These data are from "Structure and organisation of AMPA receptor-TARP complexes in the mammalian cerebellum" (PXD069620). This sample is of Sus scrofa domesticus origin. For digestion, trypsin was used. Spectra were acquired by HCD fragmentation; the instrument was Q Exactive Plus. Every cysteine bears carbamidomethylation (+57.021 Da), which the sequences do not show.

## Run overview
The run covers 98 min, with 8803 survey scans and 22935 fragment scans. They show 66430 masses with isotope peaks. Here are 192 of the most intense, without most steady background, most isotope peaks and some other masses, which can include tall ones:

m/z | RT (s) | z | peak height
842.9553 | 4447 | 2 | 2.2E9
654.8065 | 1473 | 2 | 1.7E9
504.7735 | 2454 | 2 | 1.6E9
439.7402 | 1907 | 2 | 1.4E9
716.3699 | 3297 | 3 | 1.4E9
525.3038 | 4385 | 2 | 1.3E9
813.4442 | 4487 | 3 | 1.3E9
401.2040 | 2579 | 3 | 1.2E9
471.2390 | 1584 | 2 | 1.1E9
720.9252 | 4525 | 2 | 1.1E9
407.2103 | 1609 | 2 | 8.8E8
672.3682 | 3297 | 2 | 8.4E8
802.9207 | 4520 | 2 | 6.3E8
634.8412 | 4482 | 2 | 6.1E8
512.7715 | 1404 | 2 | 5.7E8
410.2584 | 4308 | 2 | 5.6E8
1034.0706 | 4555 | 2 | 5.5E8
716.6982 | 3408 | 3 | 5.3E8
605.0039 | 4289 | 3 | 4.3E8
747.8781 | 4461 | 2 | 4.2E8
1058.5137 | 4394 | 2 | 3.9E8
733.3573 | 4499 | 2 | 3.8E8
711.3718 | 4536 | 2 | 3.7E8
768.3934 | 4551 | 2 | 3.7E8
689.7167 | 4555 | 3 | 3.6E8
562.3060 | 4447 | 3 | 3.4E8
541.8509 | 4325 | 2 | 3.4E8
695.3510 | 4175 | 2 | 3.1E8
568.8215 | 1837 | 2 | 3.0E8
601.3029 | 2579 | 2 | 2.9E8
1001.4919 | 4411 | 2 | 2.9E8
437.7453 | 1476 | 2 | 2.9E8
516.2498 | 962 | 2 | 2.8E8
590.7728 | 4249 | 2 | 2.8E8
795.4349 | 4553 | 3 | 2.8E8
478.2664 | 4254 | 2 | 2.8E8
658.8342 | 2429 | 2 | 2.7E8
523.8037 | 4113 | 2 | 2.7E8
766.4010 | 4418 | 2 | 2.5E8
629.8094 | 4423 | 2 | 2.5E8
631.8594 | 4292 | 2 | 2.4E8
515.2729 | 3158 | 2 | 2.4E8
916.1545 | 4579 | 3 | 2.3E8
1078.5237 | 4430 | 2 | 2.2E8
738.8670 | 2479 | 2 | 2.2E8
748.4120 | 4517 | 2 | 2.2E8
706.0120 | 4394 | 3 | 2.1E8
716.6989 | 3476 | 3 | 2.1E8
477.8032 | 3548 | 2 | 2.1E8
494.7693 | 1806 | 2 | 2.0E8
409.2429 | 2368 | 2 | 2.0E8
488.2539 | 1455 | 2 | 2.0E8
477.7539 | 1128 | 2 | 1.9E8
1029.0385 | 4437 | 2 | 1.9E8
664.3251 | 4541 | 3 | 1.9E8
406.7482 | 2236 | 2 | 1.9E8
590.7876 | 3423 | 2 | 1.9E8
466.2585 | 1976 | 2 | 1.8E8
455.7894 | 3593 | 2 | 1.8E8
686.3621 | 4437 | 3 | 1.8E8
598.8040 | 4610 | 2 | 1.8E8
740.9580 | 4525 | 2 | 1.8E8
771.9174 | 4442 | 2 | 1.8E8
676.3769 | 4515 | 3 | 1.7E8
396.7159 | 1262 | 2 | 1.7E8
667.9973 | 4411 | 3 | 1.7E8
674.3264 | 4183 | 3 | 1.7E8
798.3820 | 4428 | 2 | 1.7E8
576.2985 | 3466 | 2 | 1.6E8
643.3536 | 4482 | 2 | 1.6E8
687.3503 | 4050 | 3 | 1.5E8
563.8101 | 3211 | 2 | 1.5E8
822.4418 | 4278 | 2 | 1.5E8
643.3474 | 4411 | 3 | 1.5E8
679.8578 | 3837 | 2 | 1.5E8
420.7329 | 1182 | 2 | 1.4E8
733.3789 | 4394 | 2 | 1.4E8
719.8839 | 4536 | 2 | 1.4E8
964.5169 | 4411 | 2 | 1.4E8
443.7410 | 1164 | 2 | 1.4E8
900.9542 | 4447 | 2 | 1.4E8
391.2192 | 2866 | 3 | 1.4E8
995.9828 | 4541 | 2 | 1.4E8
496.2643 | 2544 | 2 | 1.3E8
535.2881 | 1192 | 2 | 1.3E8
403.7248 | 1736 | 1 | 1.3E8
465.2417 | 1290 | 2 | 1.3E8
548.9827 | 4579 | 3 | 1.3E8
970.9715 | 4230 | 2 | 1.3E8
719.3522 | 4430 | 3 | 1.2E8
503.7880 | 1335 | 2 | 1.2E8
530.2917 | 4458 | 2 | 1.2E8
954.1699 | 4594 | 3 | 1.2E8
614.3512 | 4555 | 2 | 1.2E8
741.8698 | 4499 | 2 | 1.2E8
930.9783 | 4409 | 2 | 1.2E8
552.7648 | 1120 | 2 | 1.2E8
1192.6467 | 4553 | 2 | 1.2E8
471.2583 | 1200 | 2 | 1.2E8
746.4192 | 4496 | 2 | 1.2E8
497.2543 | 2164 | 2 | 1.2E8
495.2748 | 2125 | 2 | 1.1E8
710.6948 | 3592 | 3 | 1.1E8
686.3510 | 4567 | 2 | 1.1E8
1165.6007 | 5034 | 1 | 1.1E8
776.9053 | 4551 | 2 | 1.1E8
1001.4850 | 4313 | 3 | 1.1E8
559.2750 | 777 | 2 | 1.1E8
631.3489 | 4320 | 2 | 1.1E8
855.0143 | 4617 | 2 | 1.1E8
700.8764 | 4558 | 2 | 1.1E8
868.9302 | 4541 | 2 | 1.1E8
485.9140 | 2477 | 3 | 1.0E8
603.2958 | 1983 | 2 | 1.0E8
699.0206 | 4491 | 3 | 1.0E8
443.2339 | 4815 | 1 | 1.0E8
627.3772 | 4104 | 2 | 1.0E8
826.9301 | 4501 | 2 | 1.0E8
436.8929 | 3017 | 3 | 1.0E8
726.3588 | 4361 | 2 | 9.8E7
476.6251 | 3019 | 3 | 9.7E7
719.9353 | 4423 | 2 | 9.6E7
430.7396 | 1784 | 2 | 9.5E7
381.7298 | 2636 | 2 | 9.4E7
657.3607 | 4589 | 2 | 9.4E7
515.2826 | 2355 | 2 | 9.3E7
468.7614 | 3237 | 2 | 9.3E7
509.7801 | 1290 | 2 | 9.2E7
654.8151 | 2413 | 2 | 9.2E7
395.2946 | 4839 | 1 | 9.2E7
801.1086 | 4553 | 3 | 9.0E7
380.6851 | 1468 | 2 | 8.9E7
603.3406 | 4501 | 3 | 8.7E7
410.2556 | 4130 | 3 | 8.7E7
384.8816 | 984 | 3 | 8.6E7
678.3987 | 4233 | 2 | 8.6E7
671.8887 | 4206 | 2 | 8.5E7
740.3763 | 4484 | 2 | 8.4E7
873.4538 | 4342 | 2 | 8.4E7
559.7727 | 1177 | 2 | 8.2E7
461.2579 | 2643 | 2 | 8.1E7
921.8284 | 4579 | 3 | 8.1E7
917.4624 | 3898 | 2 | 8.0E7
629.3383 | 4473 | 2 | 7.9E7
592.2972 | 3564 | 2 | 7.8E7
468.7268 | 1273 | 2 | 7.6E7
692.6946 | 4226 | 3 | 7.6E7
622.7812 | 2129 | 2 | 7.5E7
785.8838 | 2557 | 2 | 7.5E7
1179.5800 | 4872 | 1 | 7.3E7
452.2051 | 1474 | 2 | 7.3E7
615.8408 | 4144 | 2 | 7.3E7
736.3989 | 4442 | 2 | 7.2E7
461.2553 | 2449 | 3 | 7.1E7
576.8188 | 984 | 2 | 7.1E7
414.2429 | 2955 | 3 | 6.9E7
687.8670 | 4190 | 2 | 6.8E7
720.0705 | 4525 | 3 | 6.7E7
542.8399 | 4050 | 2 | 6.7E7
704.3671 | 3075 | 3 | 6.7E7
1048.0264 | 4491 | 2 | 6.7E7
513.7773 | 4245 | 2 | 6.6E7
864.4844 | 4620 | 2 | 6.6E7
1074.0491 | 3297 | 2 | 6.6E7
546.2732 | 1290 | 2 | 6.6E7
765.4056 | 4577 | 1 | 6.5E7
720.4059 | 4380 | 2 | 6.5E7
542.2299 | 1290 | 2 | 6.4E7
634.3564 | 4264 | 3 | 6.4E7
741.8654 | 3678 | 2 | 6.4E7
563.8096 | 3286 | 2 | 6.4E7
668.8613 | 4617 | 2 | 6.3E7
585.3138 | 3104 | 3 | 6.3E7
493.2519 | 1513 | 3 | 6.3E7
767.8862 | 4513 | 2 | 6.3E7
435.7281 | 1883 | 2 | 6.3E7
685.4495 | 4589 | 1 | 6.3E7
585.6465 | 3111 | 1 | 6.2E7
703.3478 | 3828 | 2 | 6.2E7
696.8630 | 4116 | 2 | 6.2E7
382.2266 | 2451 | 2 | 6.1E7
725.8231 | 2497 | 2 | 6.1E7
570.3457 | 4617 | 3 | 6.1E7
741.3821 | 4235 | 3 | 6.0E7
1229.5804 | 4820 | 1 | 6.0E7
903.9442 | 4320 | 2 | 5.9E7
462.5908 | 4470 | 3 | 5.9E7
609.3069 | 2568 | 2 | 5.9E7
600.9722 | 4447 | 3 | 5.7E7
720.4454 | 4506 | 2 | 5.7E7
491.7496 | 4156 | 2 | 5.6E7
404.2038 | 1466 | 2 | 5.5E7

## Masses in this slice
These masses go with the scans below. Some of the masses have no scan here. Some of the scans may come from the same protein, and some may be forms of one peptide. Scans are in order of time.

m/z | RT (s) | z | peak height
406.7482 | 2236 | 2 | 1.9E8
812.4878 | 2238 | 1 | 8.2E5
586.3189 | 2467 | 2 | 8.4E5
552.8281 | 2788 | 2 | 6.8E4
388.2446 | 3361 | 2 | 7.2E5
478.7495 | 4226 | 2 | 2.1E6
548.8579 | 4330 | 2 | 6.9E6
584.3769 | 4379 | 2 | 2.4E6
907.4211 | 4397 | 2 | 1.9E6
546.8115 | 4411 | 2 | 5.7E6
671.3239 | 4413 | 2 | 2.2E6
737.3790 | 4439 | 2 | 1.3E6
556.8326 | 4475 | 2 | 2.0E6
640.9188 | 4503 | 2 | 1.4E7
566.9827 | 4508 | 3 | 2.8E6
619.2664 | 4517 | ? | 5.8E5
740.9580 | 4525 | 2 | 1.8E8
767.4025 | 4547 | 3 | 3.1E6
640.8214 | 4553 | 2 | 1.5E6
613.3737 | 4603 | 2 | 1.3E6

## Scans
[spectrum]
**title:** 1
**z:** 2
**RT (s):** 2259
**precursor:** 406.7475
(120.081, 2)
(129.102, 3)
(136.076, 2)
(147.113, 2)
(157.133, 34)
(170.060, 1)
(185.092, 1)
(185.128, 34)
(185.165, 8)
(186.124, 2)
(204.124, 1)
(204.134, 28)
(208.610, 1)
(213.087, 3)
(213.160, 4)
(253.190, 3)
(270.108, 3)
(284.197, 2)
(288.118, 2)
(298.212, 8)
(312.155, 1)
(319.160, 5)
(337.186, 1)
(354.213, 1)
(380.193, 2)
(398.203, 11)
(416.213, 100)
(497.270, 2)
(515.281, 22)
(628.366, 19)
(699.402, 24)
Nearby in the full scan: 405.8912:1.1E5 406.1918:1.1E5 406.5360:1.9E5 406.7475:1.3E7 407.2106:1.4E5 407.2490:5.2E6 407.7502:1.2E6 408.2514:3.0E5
First choice: IAIVPDGK (confidence 0.99)
Labelled peaks: 416.21 -> y4, 157.13 -> a2, 185.13 -> b2, 204.13 -> y2, 699.40 -> y7, 515.28 -> y5, 628.37 -> y6, 398.20 -> y4-H2O, 185.17 -> IV-CO internal, 298.21 -> b3, 319.16 -> y3, 213.16 -> IV internal, 129.10 -> y1-H2O, 213.09 -> PD internal, 270.11 -> PDG internal, 497.27 -> y5-H2O, 186.12 -> y2-H2O, 284.20 -> AIV internal, 147.11 -> y1, 312.16 -> VPD internal, 185.09 -> PD-CO internal, 208.61 -> y4^2

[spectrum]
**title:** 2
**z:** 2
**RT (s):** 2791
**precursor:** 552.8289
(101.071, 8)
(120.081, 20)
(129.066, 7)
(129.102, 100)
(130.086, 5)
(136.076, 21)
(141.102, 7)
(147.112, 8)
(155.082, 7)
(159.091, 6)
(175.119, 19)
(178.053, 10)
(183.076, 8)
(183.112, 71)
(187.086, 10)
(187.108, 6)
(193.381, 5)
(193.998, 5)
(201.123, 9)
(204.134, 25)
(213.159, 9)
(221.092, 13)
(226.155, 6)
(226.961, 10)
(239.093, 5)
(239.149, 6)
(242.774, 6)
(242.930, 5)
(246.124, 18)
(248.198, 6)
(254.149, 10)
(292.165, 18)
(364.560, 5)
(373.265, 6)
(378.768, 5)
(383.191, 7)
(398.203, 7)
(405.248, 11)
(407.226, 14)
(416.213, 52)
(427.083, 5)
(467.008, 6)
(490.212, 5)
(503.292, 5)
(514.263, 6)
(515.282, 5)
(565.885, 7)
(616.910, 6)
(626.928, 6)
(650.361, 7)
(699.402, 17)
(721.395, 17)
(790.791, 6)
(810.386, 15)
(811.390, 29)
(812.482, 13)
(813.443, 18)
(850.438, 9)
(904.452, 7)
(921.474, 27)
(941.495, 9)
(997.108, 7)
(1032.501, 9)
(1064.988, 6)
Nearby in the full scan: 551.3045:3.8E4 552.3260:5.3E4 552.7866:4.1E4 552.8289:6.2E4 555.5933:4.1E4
First choice: YKIAIVPDGK at M+1 (confidence 0.99)
Labelled peaks: 129.10 -> y1-H2O, 416.21 -> y4, 204.13 -> y2, 136.08 -> immonium Y, 292.17 -> b2, 699.40 -> y7, 812.48 -> y8, 405.25 -> b3, 147.11 -> y1, 398.20 -> y4-H2O, 187.11 -> y2-NH3, 130.09 -> y1-NH3, 515.28 -> y5

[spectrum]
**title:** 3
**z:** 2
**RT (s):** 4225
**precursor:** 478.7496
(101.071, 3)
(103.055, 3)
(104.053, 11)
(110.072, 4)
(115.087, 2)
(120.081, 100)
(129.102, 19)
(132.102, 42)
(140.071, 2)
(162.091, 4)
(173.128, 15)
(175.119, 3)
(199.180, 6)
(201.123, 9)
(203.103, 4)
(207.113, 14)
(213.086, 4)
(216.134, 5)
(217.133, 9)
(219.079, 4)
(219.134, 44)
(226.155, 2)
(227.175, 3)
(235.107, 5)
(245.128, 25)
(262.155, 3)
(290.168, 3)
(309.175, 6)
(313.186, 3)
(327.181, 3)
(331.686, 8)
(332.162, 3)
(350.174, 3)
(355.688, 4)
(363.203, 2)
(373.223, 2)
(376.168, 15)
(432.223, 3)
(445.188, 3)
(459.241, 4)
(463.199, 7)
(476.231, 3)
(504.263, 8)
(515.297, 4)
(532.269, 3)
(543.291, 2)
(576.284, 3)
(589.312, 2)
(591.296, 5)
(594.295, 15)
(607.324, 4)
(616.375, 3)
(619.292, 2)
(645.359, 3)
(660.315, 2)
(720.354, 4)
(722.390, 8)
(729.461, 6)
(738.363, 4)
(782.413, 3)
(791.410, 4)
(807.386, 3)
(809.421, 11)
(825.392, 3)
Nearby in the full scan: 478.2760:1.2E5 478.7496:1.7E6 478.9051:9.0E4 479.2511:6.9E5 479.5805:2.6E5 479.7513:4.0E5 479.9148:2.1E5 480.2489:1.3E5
First choice: FSKPFMSL (confidence 0.99)
Labelled peaks: 120.08 -> immonium F, 219.13 -> y2, 132.10 -> y1, 245.13 -> PF internal, 376.17 -> PFM internal, 594.30 -> y5, 207.11 -> a2, 809.42 -> y7, 104.05 -> immonium M, 217.13 -> PF-CO internal, 201.12 -> y2-H2O, 722.39 -> y6, 504.26 -> KPFM internal, 463.20 -> PFMS internal, 235.11 -> b2, 216.13 -> SK internal, 738.36 -> b6, 791.41 -> y7-H2O, 720.35 -> b6-H2O, 607.32 -> b5, 219.08 -> MS internal, 807.39 -> b7-H2O, 576.28 -> y5-H2O, 350.17 -> y3, 313.19 -> SKP internal, 332.16 -> y3-H2O, 825.39 -> b7, 226.16 -> KP internal, 589.31 -> b5-H2O, 373.22 -> KPF internal, 363.20 -> b3

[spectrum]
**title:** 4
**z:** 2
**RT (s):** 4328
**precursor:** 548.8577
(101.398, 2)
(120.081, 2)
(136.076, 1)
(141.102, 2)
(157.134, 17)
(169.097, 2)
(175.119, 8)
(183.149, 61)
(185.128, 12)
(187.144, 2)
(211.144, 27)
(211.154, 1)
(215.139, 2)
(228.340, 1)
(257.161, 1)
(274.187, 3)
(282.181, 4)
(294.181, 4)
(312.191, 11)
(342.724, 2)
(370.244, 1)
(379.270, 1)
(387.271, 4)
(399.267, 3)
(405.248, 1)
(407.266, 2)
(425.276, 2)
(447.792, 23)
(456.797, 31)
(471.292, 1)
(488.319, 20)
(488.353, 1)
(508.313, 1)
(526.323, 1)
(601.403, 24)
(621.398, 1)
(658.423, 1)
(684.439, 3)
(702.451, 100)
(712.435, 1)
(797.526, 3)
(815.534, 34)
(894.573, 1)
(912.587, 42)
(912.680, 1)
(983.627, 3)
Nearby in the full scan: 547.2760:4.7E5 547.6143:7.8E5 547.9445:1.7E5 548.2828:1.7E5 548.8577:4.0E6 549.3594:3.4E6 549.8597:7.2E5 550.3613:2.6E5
First choice: IAPLTITLVR (confidence 0.99)
Labelled peaks: 702.45 -> y6, 183.15 -> PL-CO internal, 912.59 -> y8, 815.53 -> y7, 456.80 -> y8^2, 211.14 -> PL internal, 601.40 -> y5, 447.79 -> y8-H2O^2, 488.32 -> y4, 157.13 -> a2, 185.13 -> b2, 312.19 -> PLT internal, 175.12 -> y1, 282.18 -> b3, 294.18 -> PLT-H2O internal, 387.27 -> y3, 983.63 -> y9, 797.53 -> y7-H2O, 684.44 -> y6-H2O, 399.27 -> y7-H2O^2, 274.19 -> y2, 215.14 -> LT internal, 169.10 -> AP internal, 187.14 -> LT-CO internal, 141.10 -> AP-CO internal, 342.72 -> y6-H2O^2, 425.28 -> PLTI internal, 370.24 -> y3-NH3, 894.57 -> y8-H2O, 471.29 -> y4-NH3, 257.16 -> y2-NH3, 526.32 -> PLTIT internal

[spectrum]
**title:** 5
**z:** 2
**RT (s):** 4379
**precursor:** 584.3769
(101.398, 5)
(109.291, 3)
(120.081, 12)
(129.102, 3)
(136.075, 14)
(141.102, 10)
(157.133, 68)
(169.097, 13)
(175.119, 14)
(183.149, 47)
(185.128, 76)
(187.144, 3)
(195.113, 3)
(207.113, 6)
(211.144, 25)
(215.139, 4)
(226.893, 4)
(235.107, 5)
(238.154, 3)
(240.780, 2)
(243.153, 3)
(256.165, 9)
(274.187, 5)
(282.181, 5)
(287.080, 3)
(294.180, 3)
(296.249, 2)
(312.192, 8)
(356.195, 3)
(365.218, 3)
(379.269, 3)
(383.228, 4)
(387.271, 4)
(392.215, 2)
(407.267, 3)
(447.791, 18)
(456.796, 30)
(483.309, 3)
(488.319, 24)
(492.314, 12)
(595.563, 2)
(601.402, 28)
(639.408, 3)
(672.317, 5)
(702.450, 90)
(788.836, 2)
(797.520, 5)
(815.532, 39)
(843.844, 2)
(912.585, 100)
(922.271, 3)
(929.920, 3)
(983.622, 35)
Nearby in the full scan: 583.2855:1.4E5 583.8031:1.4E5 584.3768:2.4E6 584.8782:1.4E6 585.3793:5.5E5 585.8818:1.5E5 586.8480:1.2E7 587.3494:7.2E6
Against scan 4, this peptide measures about 71.04 Da heavier. The peaks in common include scan 4's y3, y4, y5, y6, y7, y8, y8^2 and y9. Shifted by that mass: scan 4's b2 to 256.17 (b3 here).
First choice: AIAPLTITLVR (confidence 0.99)
Labelled peaks: 912.59 -> y8, 702.45 -> y6, 185.13 -> b2, 157.13 -> a2, 183.15 -> PL-CO internal, 815.53 -> y7, 983.62 -> y9, 456.80 -> y8^2, 601.40 -> y5, 211.14 -> PL internal, 488.32 -> y4, 447.79 -> y8-H2O^2, 175.12 -> y1, 169.10 -> AP internal, 492.31 -> y9^2, 141.10 -> AP-CO internal, 256.17 -> b3, 312.19 -> PLT internal, 282.18 -> IAP internal, 274.19 -> y2, 797.52 -> y7-H2O, 383.23 -> APLT internal, 387.27 -> y3, 215.14 -> LT internal, 294.18 -> PLT-H2O internal, 483.31 -> y9-H2O^2, 639.41 -> PLTITL internal, 187.14 -> LT-CO internal, 238.15 -> b3-H2O

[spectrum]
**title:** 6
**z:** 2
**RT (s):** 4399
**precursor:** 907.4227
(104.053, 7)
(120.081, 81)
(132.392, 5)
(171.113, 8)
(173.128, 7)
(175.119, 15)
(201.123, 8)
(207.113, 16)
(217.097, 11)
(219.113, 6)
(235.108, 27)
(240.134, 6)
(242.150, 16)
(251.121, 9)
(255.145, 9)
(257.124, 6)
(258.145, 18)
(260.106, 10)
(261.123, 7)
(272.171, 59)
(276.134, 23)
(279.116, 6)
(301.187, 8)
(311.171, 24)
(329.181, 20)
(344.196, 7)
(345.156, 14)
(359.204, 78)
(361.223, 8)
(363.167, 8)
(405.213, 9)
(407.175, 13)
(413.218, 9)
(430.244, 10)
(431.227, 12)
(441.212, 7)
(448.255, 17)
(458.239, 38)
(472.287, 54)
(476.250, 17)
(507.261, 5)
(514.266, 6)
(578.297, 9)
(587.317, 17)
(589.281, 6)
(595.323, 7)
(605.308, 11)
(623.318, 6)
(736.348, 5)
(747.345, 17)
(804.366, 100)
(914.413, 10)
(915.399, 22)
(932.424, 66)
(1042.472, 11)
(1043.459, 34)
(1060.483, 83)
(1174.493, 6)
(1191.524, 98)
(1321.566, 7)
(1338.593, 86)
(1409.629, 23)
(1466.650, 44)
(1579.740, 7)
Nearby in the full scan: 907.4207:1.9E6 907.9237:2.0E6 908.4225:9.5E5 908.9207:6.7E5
First choice: FSLGAFMQQGCDISPR (confidence 0.99)
Labelled peaks: 804.37 -> y7, 1191.52 -> y10, 1338.59 -> y11, 1060.48 -> y9, 120.08 -> immonium F, 359.20 -> y3, 932.42 -> y8, 272.17 -> y2, 472.29 -> y4, 1466.65 -> y13, 458.24 -> b5-H2O, 1043.46 -> y9-NH3, 235.11 -> b2, 276.13 -> GAF internal, 1409.63 -> y12, 915.40 -> y8-NH3, 329.18 -> SLGA internal, 258.15 -> SLG internal, 448.26 -> a5, 747.35 -> y6, 476.25 -> b5, 587.32 -> y5, 207.11 -> a2, 242.15 -> LGA internal, 175.12 -> y1, 407.18 -> FMQ internal, 605.31 -> b6-H2O, 1042.47 -> y9-H2O, 217.10 -> b2-H2O, 260.11 -> MQ internal, 914.41 -> y8-H2O, 405.21 -> b4, 251.12 -> FM-CO internal, 255.15 -> y2-NH3, 171.11 -> LG internal, 201.12 -> SL internal, 1321.57 -> y11-NH3, 595.32 -> a6, 173.13 -> SL-CO internal, 1579.74 -> y14, 104.05 -> immonium M, 240.13 -> SLG-H2O internal, 623.32 -> b6, 257.12 -> QQ internal, 1174.49 -> y10-NH3, 219.11 -> AF internal, 279.12 -> FM internal, 736.35 -> b7-H2O

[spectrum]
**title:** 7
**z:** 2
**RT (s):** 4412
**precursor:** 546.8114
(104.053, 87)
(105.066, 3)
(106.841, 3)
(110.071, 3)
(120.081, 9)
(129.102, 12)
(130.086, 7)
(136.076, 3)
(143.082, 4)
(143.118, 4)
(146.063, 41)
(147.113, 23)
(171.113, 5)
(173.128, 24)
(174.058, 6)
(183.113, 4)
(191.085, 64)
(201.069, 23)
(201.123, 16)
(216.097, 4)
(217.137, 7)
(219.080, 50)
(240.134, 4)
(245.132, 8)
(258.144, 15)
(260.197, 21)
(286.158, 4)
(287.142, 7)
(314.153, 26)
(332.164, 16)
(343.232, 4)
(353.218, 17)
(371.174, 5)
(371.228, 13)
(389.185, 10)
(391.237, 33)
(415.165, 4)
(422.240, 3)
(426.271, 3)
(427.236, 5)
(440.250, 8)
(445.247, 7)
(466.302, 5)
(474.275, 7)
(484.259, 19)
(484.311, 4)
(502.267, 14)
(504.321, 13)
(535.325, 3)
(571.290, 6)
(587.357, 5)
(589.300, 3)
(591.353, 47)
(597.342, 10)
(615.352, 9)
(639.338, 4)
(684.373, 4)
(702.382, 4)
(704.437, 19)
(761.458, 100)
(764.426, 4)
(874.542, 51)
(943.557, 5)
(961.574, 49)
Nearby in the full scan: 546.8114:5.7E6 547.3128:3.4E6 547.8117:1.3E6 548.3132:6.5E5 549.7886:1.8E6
First choice: MSLGISIMIK (confidence 0.99)
Labelled peaks: 761.46 -> y7, 104.05 -> immonium M, 191.09 -> a2, 874.54 -> y8, 219.08 -> b2, 961.57 -> y9, 591.35 -> y5, 391.24 -> y3, 314.15 -> b3-H2O, 173.13 -> SL-CO internal, 147.11 -> y1, 201.07 -> b2-H2O, 260.20 -> y2, 704.44 -> y6, 484.26 -> b5-H2O, 201.12 -> SL internal, 332.16 -> b3, 258.14 -> SLG internal, 502.27 -> b5, 504.32 -> y4, 371.23 -> SLGI internal, 129.10 -> y1-H2O, 389.19 -> b4, 245.13 -> IM internal, 130.09 -> y1-NH3, 445.25 -> ISIM internal, 474.28 -> a5, 217.14 -> IM-CO internal, 571.29 -> b6-H2O, 943.56 -> y9-H2O, 371.17 -> b4-H2O, 171.11 -> LG internal, 240.13 -> SLG-H2O internal, 684.37 -> b7-H2O, 143.12 -> LG-CO internal, 702.38 -> b7, 183.11 -> SL-H2O internal, 589.30 -> b6

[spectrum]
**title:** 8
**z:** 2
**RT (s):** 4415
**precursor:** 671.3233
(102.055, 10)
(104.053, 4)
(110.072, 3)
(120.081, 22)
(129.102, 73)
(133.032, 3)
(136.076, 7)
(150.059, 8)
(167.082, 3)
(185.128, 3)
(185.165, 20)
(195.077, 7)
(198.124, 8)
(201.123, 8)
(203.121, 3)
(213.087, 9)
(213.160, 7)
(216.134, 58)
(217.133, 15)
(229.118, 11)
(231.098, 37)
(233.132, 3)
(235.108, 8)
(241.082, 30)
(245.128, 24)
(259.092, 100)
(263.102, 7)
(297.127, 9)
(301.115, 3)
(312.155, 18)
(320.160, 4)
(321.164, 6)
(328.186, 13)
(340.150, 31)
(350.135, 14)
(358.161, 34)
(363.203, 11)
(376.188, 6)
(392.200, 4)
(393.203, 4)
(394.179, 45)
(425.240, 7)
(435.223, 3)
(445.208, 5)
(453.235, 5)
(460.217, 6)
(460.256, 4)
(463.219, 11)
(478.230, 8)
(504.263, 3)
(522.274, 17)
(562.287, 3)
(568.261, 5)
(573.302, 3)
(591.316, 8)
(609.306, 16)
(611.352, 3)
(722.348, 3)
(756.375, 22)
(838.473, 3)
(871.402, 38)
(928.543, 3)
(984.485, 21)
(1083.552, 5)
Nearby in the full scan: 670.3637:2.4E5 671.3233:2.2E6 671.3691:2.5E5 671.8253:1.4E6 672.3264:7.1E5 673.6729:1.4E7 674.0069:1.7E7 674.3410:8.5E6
First choice: EEVIDFSKPFM (confidence 0.99)
Labelled peaks: 259.09 -> b2, 216.13 -> SK internal, 394.18 -> y3, 871.40 -> y7, 231.10 -> a2, 358.16 -> b3, 340.15 -> b3-H2O, 241.08 -> b2-H2O, 245.13 -> PF internal, 756.38 -> y6, 120.08 -> immonium F, 984.49 -> y8, 185.17 -> VI-CO internal, 522.27 -> y4, 609.31 -> y5, 217.13 -> PF-CO internal, 350.14 -> DFS internal, 328.19 -> VID internal, 463.22 -> IDFS internal, 363.20 -> FSK internal, 229.12 -> EV internal, 102.06 -> a1, 297.13 -> y2, 235.11 -> FS internal, 201.12 -> EV-CO internal, 198.12 -> SK-H2O internal, 150.06 -> y1, 478.23 -> DFSK internal, 263.10 -> DF internal, 213.16 -> VI internal, 376.19 -> IDF internal, 453.24 -> b4-H2O, 1083.55 -> y9, 568.26 -> b5-H2O, 460.26 -> FSKP internal, 104.05 -> immonium M, 504.26 -> y4-H2O

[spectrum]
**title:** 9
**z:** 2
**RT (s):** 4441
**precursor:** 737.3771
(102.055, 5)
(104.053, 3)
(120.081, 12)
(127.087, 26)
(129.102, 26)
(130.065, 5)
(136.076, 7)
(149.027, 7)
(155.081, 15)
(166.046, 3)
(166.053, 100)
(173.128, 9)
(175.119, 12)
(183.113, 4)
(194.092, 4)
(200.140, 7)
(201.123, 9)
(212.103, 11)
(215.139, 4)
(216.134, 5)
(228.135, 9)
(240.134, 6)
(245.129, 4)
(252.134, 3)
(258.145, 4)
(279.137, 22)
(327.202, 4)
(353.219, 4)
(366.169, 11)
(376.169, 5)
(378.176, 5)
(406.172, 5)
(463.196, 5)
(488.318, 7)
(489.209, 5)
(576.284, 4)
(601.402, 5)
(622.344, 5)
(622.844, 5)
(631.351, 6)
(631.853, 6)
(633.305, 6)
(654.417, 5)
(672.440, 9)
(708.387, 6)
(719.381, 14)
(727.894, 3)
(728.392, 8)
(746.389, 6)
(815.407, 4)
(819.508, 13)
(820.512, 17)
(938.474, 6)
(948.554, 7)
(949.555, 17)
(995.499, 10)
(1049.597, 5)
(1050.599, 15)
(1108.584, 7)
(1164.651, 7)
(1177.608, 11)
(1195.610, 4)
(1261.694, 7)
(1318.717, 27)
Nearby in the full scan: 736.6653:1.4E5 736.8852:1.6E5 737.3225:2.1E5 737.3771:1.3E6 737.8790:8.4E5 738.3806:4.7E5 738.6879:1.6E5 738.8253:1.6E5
First choice: FSKPFMSLGISIM(+15.99) (confidence 0.75)
Labelled peaks: 166.05 -> y1, 279.14 -> y2, 120.08 -> immonium F, 366.17 -> y3, 1177.61 -> b11-H2O, 995.50 -> b9, 1108.58 -> b10, 631.35 -> y6-H2O, 938.47 -> b8, 633.31 -> PFMSLG internal, 240.13 -> SLG-H2O internal, 376.17 -> PFM internal, 102.06 -> y1-CH4SO, 215.14 -> y2-CH4SO, 1195.61 -> b11, 258.15 -> SLG internal, 576.28 -> PFMSL internal, 104.05 -> immonium M

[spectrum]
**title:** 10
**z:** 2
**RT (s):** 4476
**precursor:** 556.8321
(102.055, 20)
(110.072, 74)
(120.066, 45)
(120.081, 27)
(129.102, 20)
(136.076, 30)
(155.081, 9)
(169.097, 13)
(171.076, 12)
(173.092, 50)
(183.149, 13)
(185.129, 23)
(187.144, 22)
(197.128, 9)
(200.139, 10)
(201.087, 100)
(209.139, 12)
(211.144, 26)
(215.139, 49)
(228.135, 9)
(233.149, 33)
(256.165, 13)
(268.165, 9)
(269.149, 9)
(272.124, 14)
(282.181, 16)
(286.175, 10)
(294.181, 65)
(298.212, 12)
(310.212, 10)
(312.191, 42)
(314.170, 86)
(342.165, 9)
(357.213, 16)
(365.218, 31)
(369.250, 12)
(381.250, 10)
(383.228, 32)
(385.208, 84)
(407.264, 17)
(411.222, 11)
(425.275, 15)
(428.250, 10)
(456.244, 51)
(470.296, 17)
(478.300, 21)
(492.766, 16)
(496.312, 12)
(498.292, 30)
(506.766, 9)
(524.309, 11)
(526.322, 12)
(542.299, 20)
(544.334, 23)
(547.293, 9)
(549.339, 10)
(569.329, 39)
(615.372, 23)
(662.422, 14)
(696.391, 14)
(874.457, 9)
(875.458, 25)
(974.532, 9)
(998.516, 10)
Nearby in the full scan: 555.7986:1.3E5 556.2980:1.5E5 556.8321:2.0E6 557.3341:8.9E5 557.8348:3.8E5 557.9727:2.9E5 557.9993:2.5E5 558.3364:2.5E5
First choice: AEIAIAPLTIT (confidence 0.99)
Labelled peaks: 201.09 -> b2, 314.17 -> b3, 385.21 -> b4, 294.18 -> PLT-H2O internal, 173.09 -> a2, 215.14 -> y2-H2O, 120.07 -> y1, 312.19 -> PLT internal, 569.33 -> b6, 233.15 -> y2, 383.23 -> APLT internal, 498.29 -> b5, 544.33 -> y5, 615.37 -> y6, 102.06 -> y1-H2O, 470.30 -> a5, 357.21 -> a4, 282.18 -> IAP internal, 425.28 -> PLTI internal, 256.17 -> AIA internal, 298.21 -> IAI internal, 526.32 -> y5-H2O, 369.25 -> IAIA internal, 286.18 -> a3

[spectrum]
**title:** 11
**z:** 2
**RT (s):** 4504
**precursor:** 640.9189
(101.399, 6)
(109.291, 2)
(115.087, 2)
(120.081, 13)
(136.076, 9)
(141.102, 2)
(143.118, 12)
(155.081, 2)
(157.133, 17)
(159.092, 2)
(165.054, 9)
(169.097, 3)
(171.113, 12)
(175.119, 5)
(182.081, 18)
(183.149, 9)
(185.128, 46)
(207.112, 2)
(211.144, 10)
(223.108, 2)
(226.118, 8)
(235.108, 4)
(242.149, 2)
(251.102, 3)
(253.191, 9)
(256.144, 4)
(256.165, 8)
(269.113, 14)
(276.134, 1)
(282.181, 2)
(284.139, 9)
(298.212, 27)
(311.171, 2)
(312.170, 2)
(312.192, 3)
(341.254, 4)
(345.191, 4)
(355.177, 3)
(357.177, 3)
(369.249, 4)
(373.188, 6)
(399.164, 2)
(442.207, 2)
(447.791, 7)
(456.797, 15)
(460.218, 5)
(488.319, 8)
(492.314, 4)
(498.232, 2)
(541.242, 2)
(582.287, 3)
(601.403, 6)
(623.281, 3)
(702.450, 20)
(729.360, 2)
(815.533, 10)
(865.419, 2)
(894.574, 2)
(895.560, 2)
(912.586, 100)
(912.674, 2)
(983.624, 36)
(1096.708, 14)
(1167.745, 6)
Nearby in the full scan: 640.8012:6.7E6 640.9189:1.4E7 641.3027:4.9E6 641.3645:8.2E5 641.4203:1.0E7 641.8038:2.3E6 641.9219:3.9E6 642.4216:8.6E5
Against scan 5, this peptide measures about 113.08 Da heavier. Recurring here: scan 5's y4, y5, y6, y7, y8, y8^2, y9 and y9^2. Moved by the same mass: scan 5's b2 to 298.21 (b3 here), b3 to 369.25 (b4 here).
First choice: IAIAPLTITLVR (confidence 0.99)
Labelled peaks: 912.59 -> y8, 185.13 -> b2, 983.62 -> y9, 298.21 -> b3, 702.45 -> y6, 157.13 -> a2, 456.80 -> y8^2, 1096.71 -> y10, 815.53 -> y7, 211.14 -> PL internal, 183.15 -> PL-CO internal, 488.32 -> y4, 256.17 -> AIA internal, 447.79 -> y8-H2O^2, 1167.75 -> y11, 601.40 -> y5, 175.12 -> y1, 369.25 -> b4, 492.31 -> y9^2, 341.25 -> a4, 312.19 -> PLT internal, 169.10 -> AP internal, 141.10 -> AP-CO internal, 895.56 -> y8-NH3, 282.18 -> IAP internal

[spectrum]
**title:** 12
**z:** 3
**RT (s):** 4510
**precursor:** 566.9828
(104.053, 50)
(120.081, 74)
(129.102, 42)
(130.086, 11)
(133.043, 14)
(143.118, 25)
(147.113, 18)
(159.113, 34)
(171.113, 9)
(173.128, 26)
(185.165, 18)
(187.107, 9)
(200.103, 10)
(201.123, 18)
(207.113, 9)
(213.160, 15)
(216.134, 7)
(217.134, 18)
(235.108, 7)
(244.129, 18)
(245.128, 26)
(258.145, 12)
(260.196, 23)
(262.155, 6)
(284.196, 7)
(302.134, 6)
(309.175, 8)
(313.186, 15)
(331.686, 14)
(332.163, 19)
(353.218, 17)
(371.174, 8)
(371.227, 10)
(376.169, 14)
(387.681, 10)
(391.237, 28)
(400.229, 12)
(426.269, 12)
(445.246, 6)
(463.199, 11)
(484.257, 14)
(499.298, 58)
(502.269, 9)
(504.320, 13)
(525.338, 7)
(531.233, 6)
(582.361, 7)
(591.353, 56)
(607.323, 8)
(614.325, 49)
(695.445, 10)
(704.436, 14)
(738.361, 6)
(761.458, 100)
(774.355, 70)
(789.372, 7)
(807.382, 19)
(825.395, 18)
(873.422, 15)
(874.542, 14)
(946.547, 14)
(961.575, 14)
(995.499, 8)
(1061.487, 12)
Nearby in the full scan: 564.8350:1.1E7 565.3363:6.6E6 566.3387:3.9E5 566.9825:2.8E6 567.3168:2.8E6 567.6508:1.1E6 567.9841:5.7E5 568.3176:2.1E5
Against scan 7, this peptide measures about 606.32 Da heavier. Shared peaks include scan 7's y2, y3, y4, y5, y6, y7, y8 and y9. Moved by the same mass: scan 7's b2 to 825.40 (b7 here), b4 to 995.50 (b9 here).
First choice: FSKPFMSLGISIMIK (confidence 0.99)
Labelled peaks: 761.46 -> y7, 120.08 -> immonium F, 591.35 -> y5, 104.05 -> immonium M, 129.10 -> y1-H2O, 391.24 -> y3, 260.20 -> y2, 807.38 -> b7-H2O, 332.16 -> MSL internal, 147.11 -> y1, 825.40 -> b7, 313.19 -> SKP internal, 704.44 -> y6, 376.17 -> PFM internal, 961.58 -> y9, 874.54 -> y8, 504.32 -> y4, 258.15 -> SLG internal, 130.09 -> y1-NH3, 463.20 -> PFMS internal, 371.23 -> SLGI internal, 207.11 -> a2, 995.50 -> b9, 607.32 -> b5, 235.11 -> b2, 284.20 -> LGI internal, 445.25 -> ISIM internal, 738.36 -> b6

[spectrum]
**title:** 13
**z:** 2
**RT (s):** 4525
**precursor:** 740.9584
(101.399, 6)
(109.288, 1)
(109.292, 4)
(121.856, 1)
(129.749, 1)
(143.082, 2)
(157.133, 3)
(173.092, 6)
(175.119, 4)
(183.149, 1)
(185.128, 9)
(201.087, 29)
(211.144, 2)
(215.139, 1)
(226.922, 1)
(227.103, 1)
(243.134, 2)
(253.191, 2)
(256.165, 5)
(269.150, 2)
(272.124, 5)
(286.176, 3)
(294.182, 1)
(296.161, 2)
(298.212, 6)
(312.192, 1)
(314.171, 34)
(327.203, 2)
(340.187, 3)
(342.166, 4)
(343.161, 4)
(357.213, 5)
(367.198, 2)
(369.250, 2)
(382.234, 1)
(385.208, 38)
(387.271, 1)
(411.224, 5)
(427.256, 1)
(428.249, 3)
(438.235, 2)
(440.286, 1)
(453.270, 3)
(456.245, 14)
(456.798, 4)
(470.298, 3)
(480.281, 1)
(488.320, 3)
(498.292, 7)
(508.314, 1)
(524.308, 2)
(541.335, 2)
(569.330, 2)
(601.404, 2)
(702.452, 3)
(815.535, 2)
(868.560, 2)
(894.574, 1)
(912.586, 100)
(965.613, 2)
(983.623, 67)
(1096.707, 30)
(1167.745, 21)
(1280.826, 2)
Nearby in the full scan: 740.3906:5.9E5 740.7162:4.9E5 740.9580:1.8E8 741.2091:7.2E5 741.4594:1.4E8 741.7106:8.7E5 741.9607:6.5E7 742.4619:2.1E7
Relative to scan 11, this peptide measures about 200.08 Da heavier. Shared peaks include that scan's y5, y6, y7, y8, y8^2, y9, y10 and y11. Moved by the same mass: scan 11's b2 to 385.21 (b4 here), b3 to 498.29 (b5 here), b4 to 569.33 (b6 here).
First choice: AEIAIAPLTITLVR (confidence 0.99)
Labelled peaks: 912.59 -> y8, 983.62 -> y9, 385.21 -> b4, 314.17 -> b3, 1096.71 -> y10, 201.09 -> b2, 1167.75 -> y11, 185.13 -> IA internal, 498.29 -> b5, 173.09 -> a2, 298.21 -> IAI internal, 357.21 -> a4, 256.17 -> AIA internal, 456.80 -> y8^2, 175.12 -> y1, 286.18 -> a3, 702.45 -> y6, 470.30 -> a5, 157.13 -> IA-CO internal, 488.32 -> y4, 601.40 -> y5, 1280.83 -> y12, 367.20 -> b4-H2O, 541.34 -> a6, 296.16 -> b3-H2O, 815.54 -> y7, 369.25 -> IAIA internal, 569.33 -> b6, 211.14 -> PL internal, 243.13 -> EI internal, 965.61 -> y9-H2O, 427.26 -> EIAI internal, 215.14 -> LT internal, 183.15 -> PL-CO internal, 294.18 -> PLT-H2O internal, 387.27 -> y3, 894.57 -> y8-H2O, 480.28 -> b5-H2O, 312.19 -> PLT internal

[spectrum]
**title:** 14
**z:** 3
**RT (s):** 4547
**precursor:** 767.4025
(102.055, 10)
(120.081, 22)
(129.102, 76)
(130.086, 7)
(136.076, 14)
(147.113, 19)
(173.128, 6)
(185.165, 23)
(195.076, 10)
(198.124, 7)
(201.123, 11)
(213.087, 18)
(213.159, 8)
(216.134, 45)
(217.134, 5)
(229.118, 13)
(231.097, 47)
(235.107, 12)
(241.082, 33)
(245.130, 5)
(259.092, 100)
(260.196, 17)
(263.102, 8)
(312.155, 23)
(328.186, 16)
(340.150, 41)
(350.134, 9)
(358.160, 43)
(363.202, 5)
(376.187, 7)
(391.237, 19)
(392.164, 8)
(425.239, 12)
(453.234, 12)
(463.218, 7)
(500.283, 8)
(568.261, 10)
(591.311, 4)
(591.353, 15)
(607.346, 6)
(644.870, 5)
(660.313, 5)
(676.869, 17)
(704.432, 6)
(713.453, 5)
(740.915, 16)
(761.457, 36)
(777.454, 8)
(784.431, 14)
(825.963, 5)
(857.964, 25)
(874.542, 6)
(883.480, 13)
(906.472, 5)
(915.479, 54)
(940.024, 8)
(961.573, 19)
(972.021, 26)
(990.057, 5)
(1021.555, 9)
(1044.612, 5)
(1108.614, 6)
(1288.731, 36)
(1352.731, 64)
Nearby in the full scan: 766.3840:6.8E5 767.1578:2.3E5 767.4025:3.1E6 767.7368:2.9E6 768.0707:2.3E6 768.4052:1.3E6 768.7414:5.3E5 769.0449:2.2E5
Against scan 12, the neutral mass is about 601.26 Da heavier. The peaks in common include scan 12's y1, y2, y3, y5, y6, y7, y8 and y9.
First choice: EEVIDFSKPFM(+15.99)SLGISIMIK (confidence 0.99)
Labelled peaks: 259.09 -> b2, 129.10 -> y1-H2O, 1352.73 -> y12, 915.48 -> y16^2, 231.10 -> a2, 216.13 -> SK internal, 358.16 -> b3, 340.15 -> b3-H2O, 761.46 -> y7, 1288.73 -> y12-CH4SO, 241.08 -> b2-H2O, 972.02 -> y17^2, 857.96 -> y15^2, 185.17 -> VI-CO internal, 120.08 -> immonium F, 961.57 -> y9, 391.24 -> y3, 147.11 -> y1, 260.20 -> y2, 676.87 -> y12^2, 740.92 -> y13^2, 328.19 -> VID internal, 591.35 -> y5, 784.43 -> y14^2, 883.48 -> y16-CH4SO^2, 229.12 -> EV internal, 453.23 -> b4-H2O, 235.11 -> FS internal, 201.12 -> SL internal, 102.06 -> a1, 568.26 -> b5-H2O, 1021.56 -> y18^2, 350.13 -> DFS internal, 263.10 -> DF internal, 940.02 -> y17-CH4SO^2, 213.16 -> VI internal, 392.16 -> PFM(+15.99) internal, 463.22 -> IDFS internal, 130.09 -> y1-NH3, 376.19 -> IDF internal, 198.12 -> SK-H2O internal, 874.54 -> y8, 173.13 -> SL-CO internal, 704.43 -> y6, 1108.61 -> y10, 363.20 -> FSK internal, 906.47 -> y16-H2O^2, 1044.61 -> y10-CH4SO, 217.13 -> PF-CO internal, 825.96 -> y15-CH4SO^2, 644.87 -> y12-CH4SO^2, 245.13 -> PF internal

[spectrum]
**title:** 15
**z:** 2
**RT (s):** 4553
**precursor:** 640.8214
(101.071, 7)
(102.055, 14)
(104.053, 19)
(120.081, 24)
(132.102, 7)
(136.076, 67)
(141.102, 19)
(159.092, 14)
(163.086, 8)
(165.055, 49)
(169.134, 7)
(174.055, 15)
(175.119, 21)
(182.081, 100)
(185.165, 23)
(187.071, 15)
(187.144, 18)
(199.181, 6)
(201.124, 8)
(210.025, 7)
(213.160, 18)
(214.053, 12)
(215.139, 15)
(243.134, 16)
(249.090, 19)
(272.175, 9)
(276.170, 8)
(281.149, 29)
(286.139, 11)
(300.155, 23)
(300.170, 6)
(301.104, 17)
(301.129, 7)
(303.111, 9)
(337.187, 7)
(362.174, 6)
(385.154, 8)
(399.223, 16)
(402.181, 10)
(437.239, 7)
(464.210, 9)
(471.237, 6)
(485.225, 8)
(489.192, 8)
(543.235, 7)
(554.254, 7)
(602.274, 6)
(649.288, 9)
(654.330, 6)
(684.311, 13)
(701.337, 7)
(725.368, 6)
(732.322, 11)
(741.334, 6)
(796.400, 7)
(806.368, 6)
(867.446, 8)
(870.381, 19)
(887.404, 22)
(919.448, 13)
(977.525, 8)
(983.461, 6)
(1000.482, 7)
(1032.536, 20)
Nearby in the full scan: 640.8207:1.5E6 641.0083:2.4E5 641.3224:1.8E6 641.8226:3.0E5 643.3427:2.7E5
First choice: IWNGMVGELVY (confidence 0.99)
Labelled peaks: 182.08 -> y1, 136.08 -> immonium Y, 281.15 -> y2, 300.16 -> GEL internal, 887.40 -> b8, 870.38 -> b8-NH3, 104.05 -> immonium M, 399.22 -> VGEL internal, 159.09 -> immonium W, 102.06 -> immonium E, 684.31 -> b6-NH3, 286.14 -> VGE internal, 402.18 -> NGMV internal, 272.18 -> a2, 303.11 -> NGM internal, 489.19 -> WNGM internal, 1000.48 -> b9, 701.34 -> b6, 300.17 -> b2, 602.27 -> b5, 471.24 -> b4, 983.46 -> b9-NH3, 741.33 -> b7-NH3

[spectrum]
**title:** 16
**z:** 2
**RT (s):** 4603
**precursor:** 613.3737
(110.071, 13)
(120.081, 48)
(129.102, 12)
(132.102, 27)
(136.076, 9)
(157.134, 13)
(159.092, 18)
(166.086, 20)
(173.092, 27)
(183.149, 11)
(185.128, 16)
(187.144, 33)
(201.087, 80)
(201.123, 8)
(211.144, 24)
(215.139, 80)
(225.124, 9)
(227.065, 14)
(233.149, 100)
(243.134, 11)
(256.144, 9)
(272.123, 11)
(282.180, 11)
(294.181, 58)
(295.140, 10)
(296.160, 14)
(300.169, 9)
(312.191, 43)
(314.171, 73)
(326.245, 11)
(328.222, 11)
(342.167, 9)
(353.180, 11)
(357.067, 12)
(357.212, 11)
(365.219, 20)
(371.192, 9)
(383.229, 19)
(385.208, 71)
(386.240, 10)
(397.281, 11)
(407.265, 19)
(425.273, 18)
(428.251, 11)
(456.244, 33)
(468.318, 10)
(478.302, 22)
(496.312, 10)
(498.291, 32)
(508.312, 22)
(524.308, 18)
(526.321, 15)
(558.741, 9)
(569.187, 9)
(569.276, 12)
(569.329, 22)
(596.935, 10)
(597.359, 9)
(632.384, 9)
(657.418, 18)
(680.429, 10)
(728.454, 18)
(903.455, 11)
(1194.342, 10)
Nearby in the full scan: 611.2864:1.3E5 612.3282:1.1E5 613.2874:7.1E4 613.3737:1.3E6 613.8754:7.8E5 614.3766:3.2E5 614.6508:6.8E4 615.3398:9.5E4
Relative to scan 10, the neutral mass is about 113.08 Da heavier. Recurring here: that scan's b2, b3, b4, b5 and b6. Moved by the same mass: scan 10's y1 to 233.15 (y2 here), y5 to 657.42 (y6 here), y6 to 728.45 (y7 here).
First choice: AEIAIAPLTITL (confidence 0.99)
Labelled peaks: 233.15 -> y2, 215.14 -> y2-H2O, 201.09 -> b2, 314.17 -> b3, 385.21 -> b4, 294.18 -> PLT-H2O internal, 312.19 -> PLT internal, 498.29 -> b5, 173.09 -> a2, 132.10 -> y1, 211.14 -> PL internal, 569.33 -> b6, 383.23 -> APLT internal, 425.27 -> PLTI internal, 657.42 -> y6, 728.45 -> y7, 185.13 -> IA internal, 526.32 -> PLTIT internal, 296.16 -> b3-H2O, 157.13 -> IA-CO internal, 243.13 -> EI internal, 357.21 -> a4, 328.22 -> y3-H2O, 282.18 -> IAP internal, 183.15 -> PL-CO internal, 225.12 -> EI-H2O internal

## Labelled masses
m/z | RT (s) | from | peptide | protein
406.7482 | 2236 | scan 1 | IAIVPDGK | Glutamate receptor (A0A480ECV5)
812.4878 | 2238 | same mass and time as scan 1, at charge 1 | IAIVPDGK | Glutamate receptor (A0A480ECV5)
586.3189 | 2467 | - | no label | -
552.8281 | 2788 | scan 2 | YKIAIVPDGK at M+1 | Glutamate receptor (A0A480ECV5)
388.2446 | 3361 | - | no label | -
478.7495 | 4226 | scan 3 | FSKPFMSL | Glutamate receptor (A0A480ECV5)
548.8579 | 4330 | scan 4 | IAPLTITLVR | Glutamate receptor (A0A480ECV5)
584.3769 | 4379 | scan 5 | AIAPLTITLVR | Glutamate receptor (A0A480ECV5)
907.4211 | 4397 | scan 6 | FSLGAFMQQGCDISPR | Glutamate receptor (A0A480ECV5)
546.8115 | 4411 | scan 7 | MSLGISIMIK | Glutamate receptor (A0A480ECV5)
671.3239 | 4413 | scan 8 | EEVIDFSKPFM | Glutamate receptor (A0A480ECV5)
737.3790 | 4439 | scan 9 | FSKPFMSLGISIM(+15.99) (uncertain) | Glutamate receptor (A0A480ECV5), if the peptide is right
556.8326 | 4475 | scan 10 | AEIAIAPLTIT | Glutamate receptor (A0A480ECV5)
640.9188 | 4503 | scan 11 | IAIAPLTITLVR | Glutamate receptor (A0A480ECV5)
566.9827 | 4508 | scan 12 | FSKPFMSLGISIMIK | Glutamate receptor (A0A480ECV5)
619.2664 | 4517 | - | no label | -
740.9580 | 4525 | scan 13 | AEIAIAPLTITLVR | Glutamate receptor (A0A480ECV5)
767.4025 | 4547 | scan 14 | EEVIDFSKPFM(+15.99)SLGISIMIK | Glutamate receptor (A0A480ECV5)
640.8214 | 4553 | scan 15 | IWNGMVGELVY | Glutamate receptor (A0A480ECV5)
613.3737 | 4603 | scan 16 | AEIAIAPLTITL | Glutamate receptor (A0A480ECV5)

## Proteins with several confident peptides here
- Scans 1, 2, 3, 4, 5, 6, 7, 8, 10, 11, 12, 13, 14, 15 and 16: 15 peptides of Glutamate receptor (A0A480ECV5). These scans cover residues 462-471, 481-491, 494-527 and 601-616 of its 902 residues. Scan 9 may belong here too.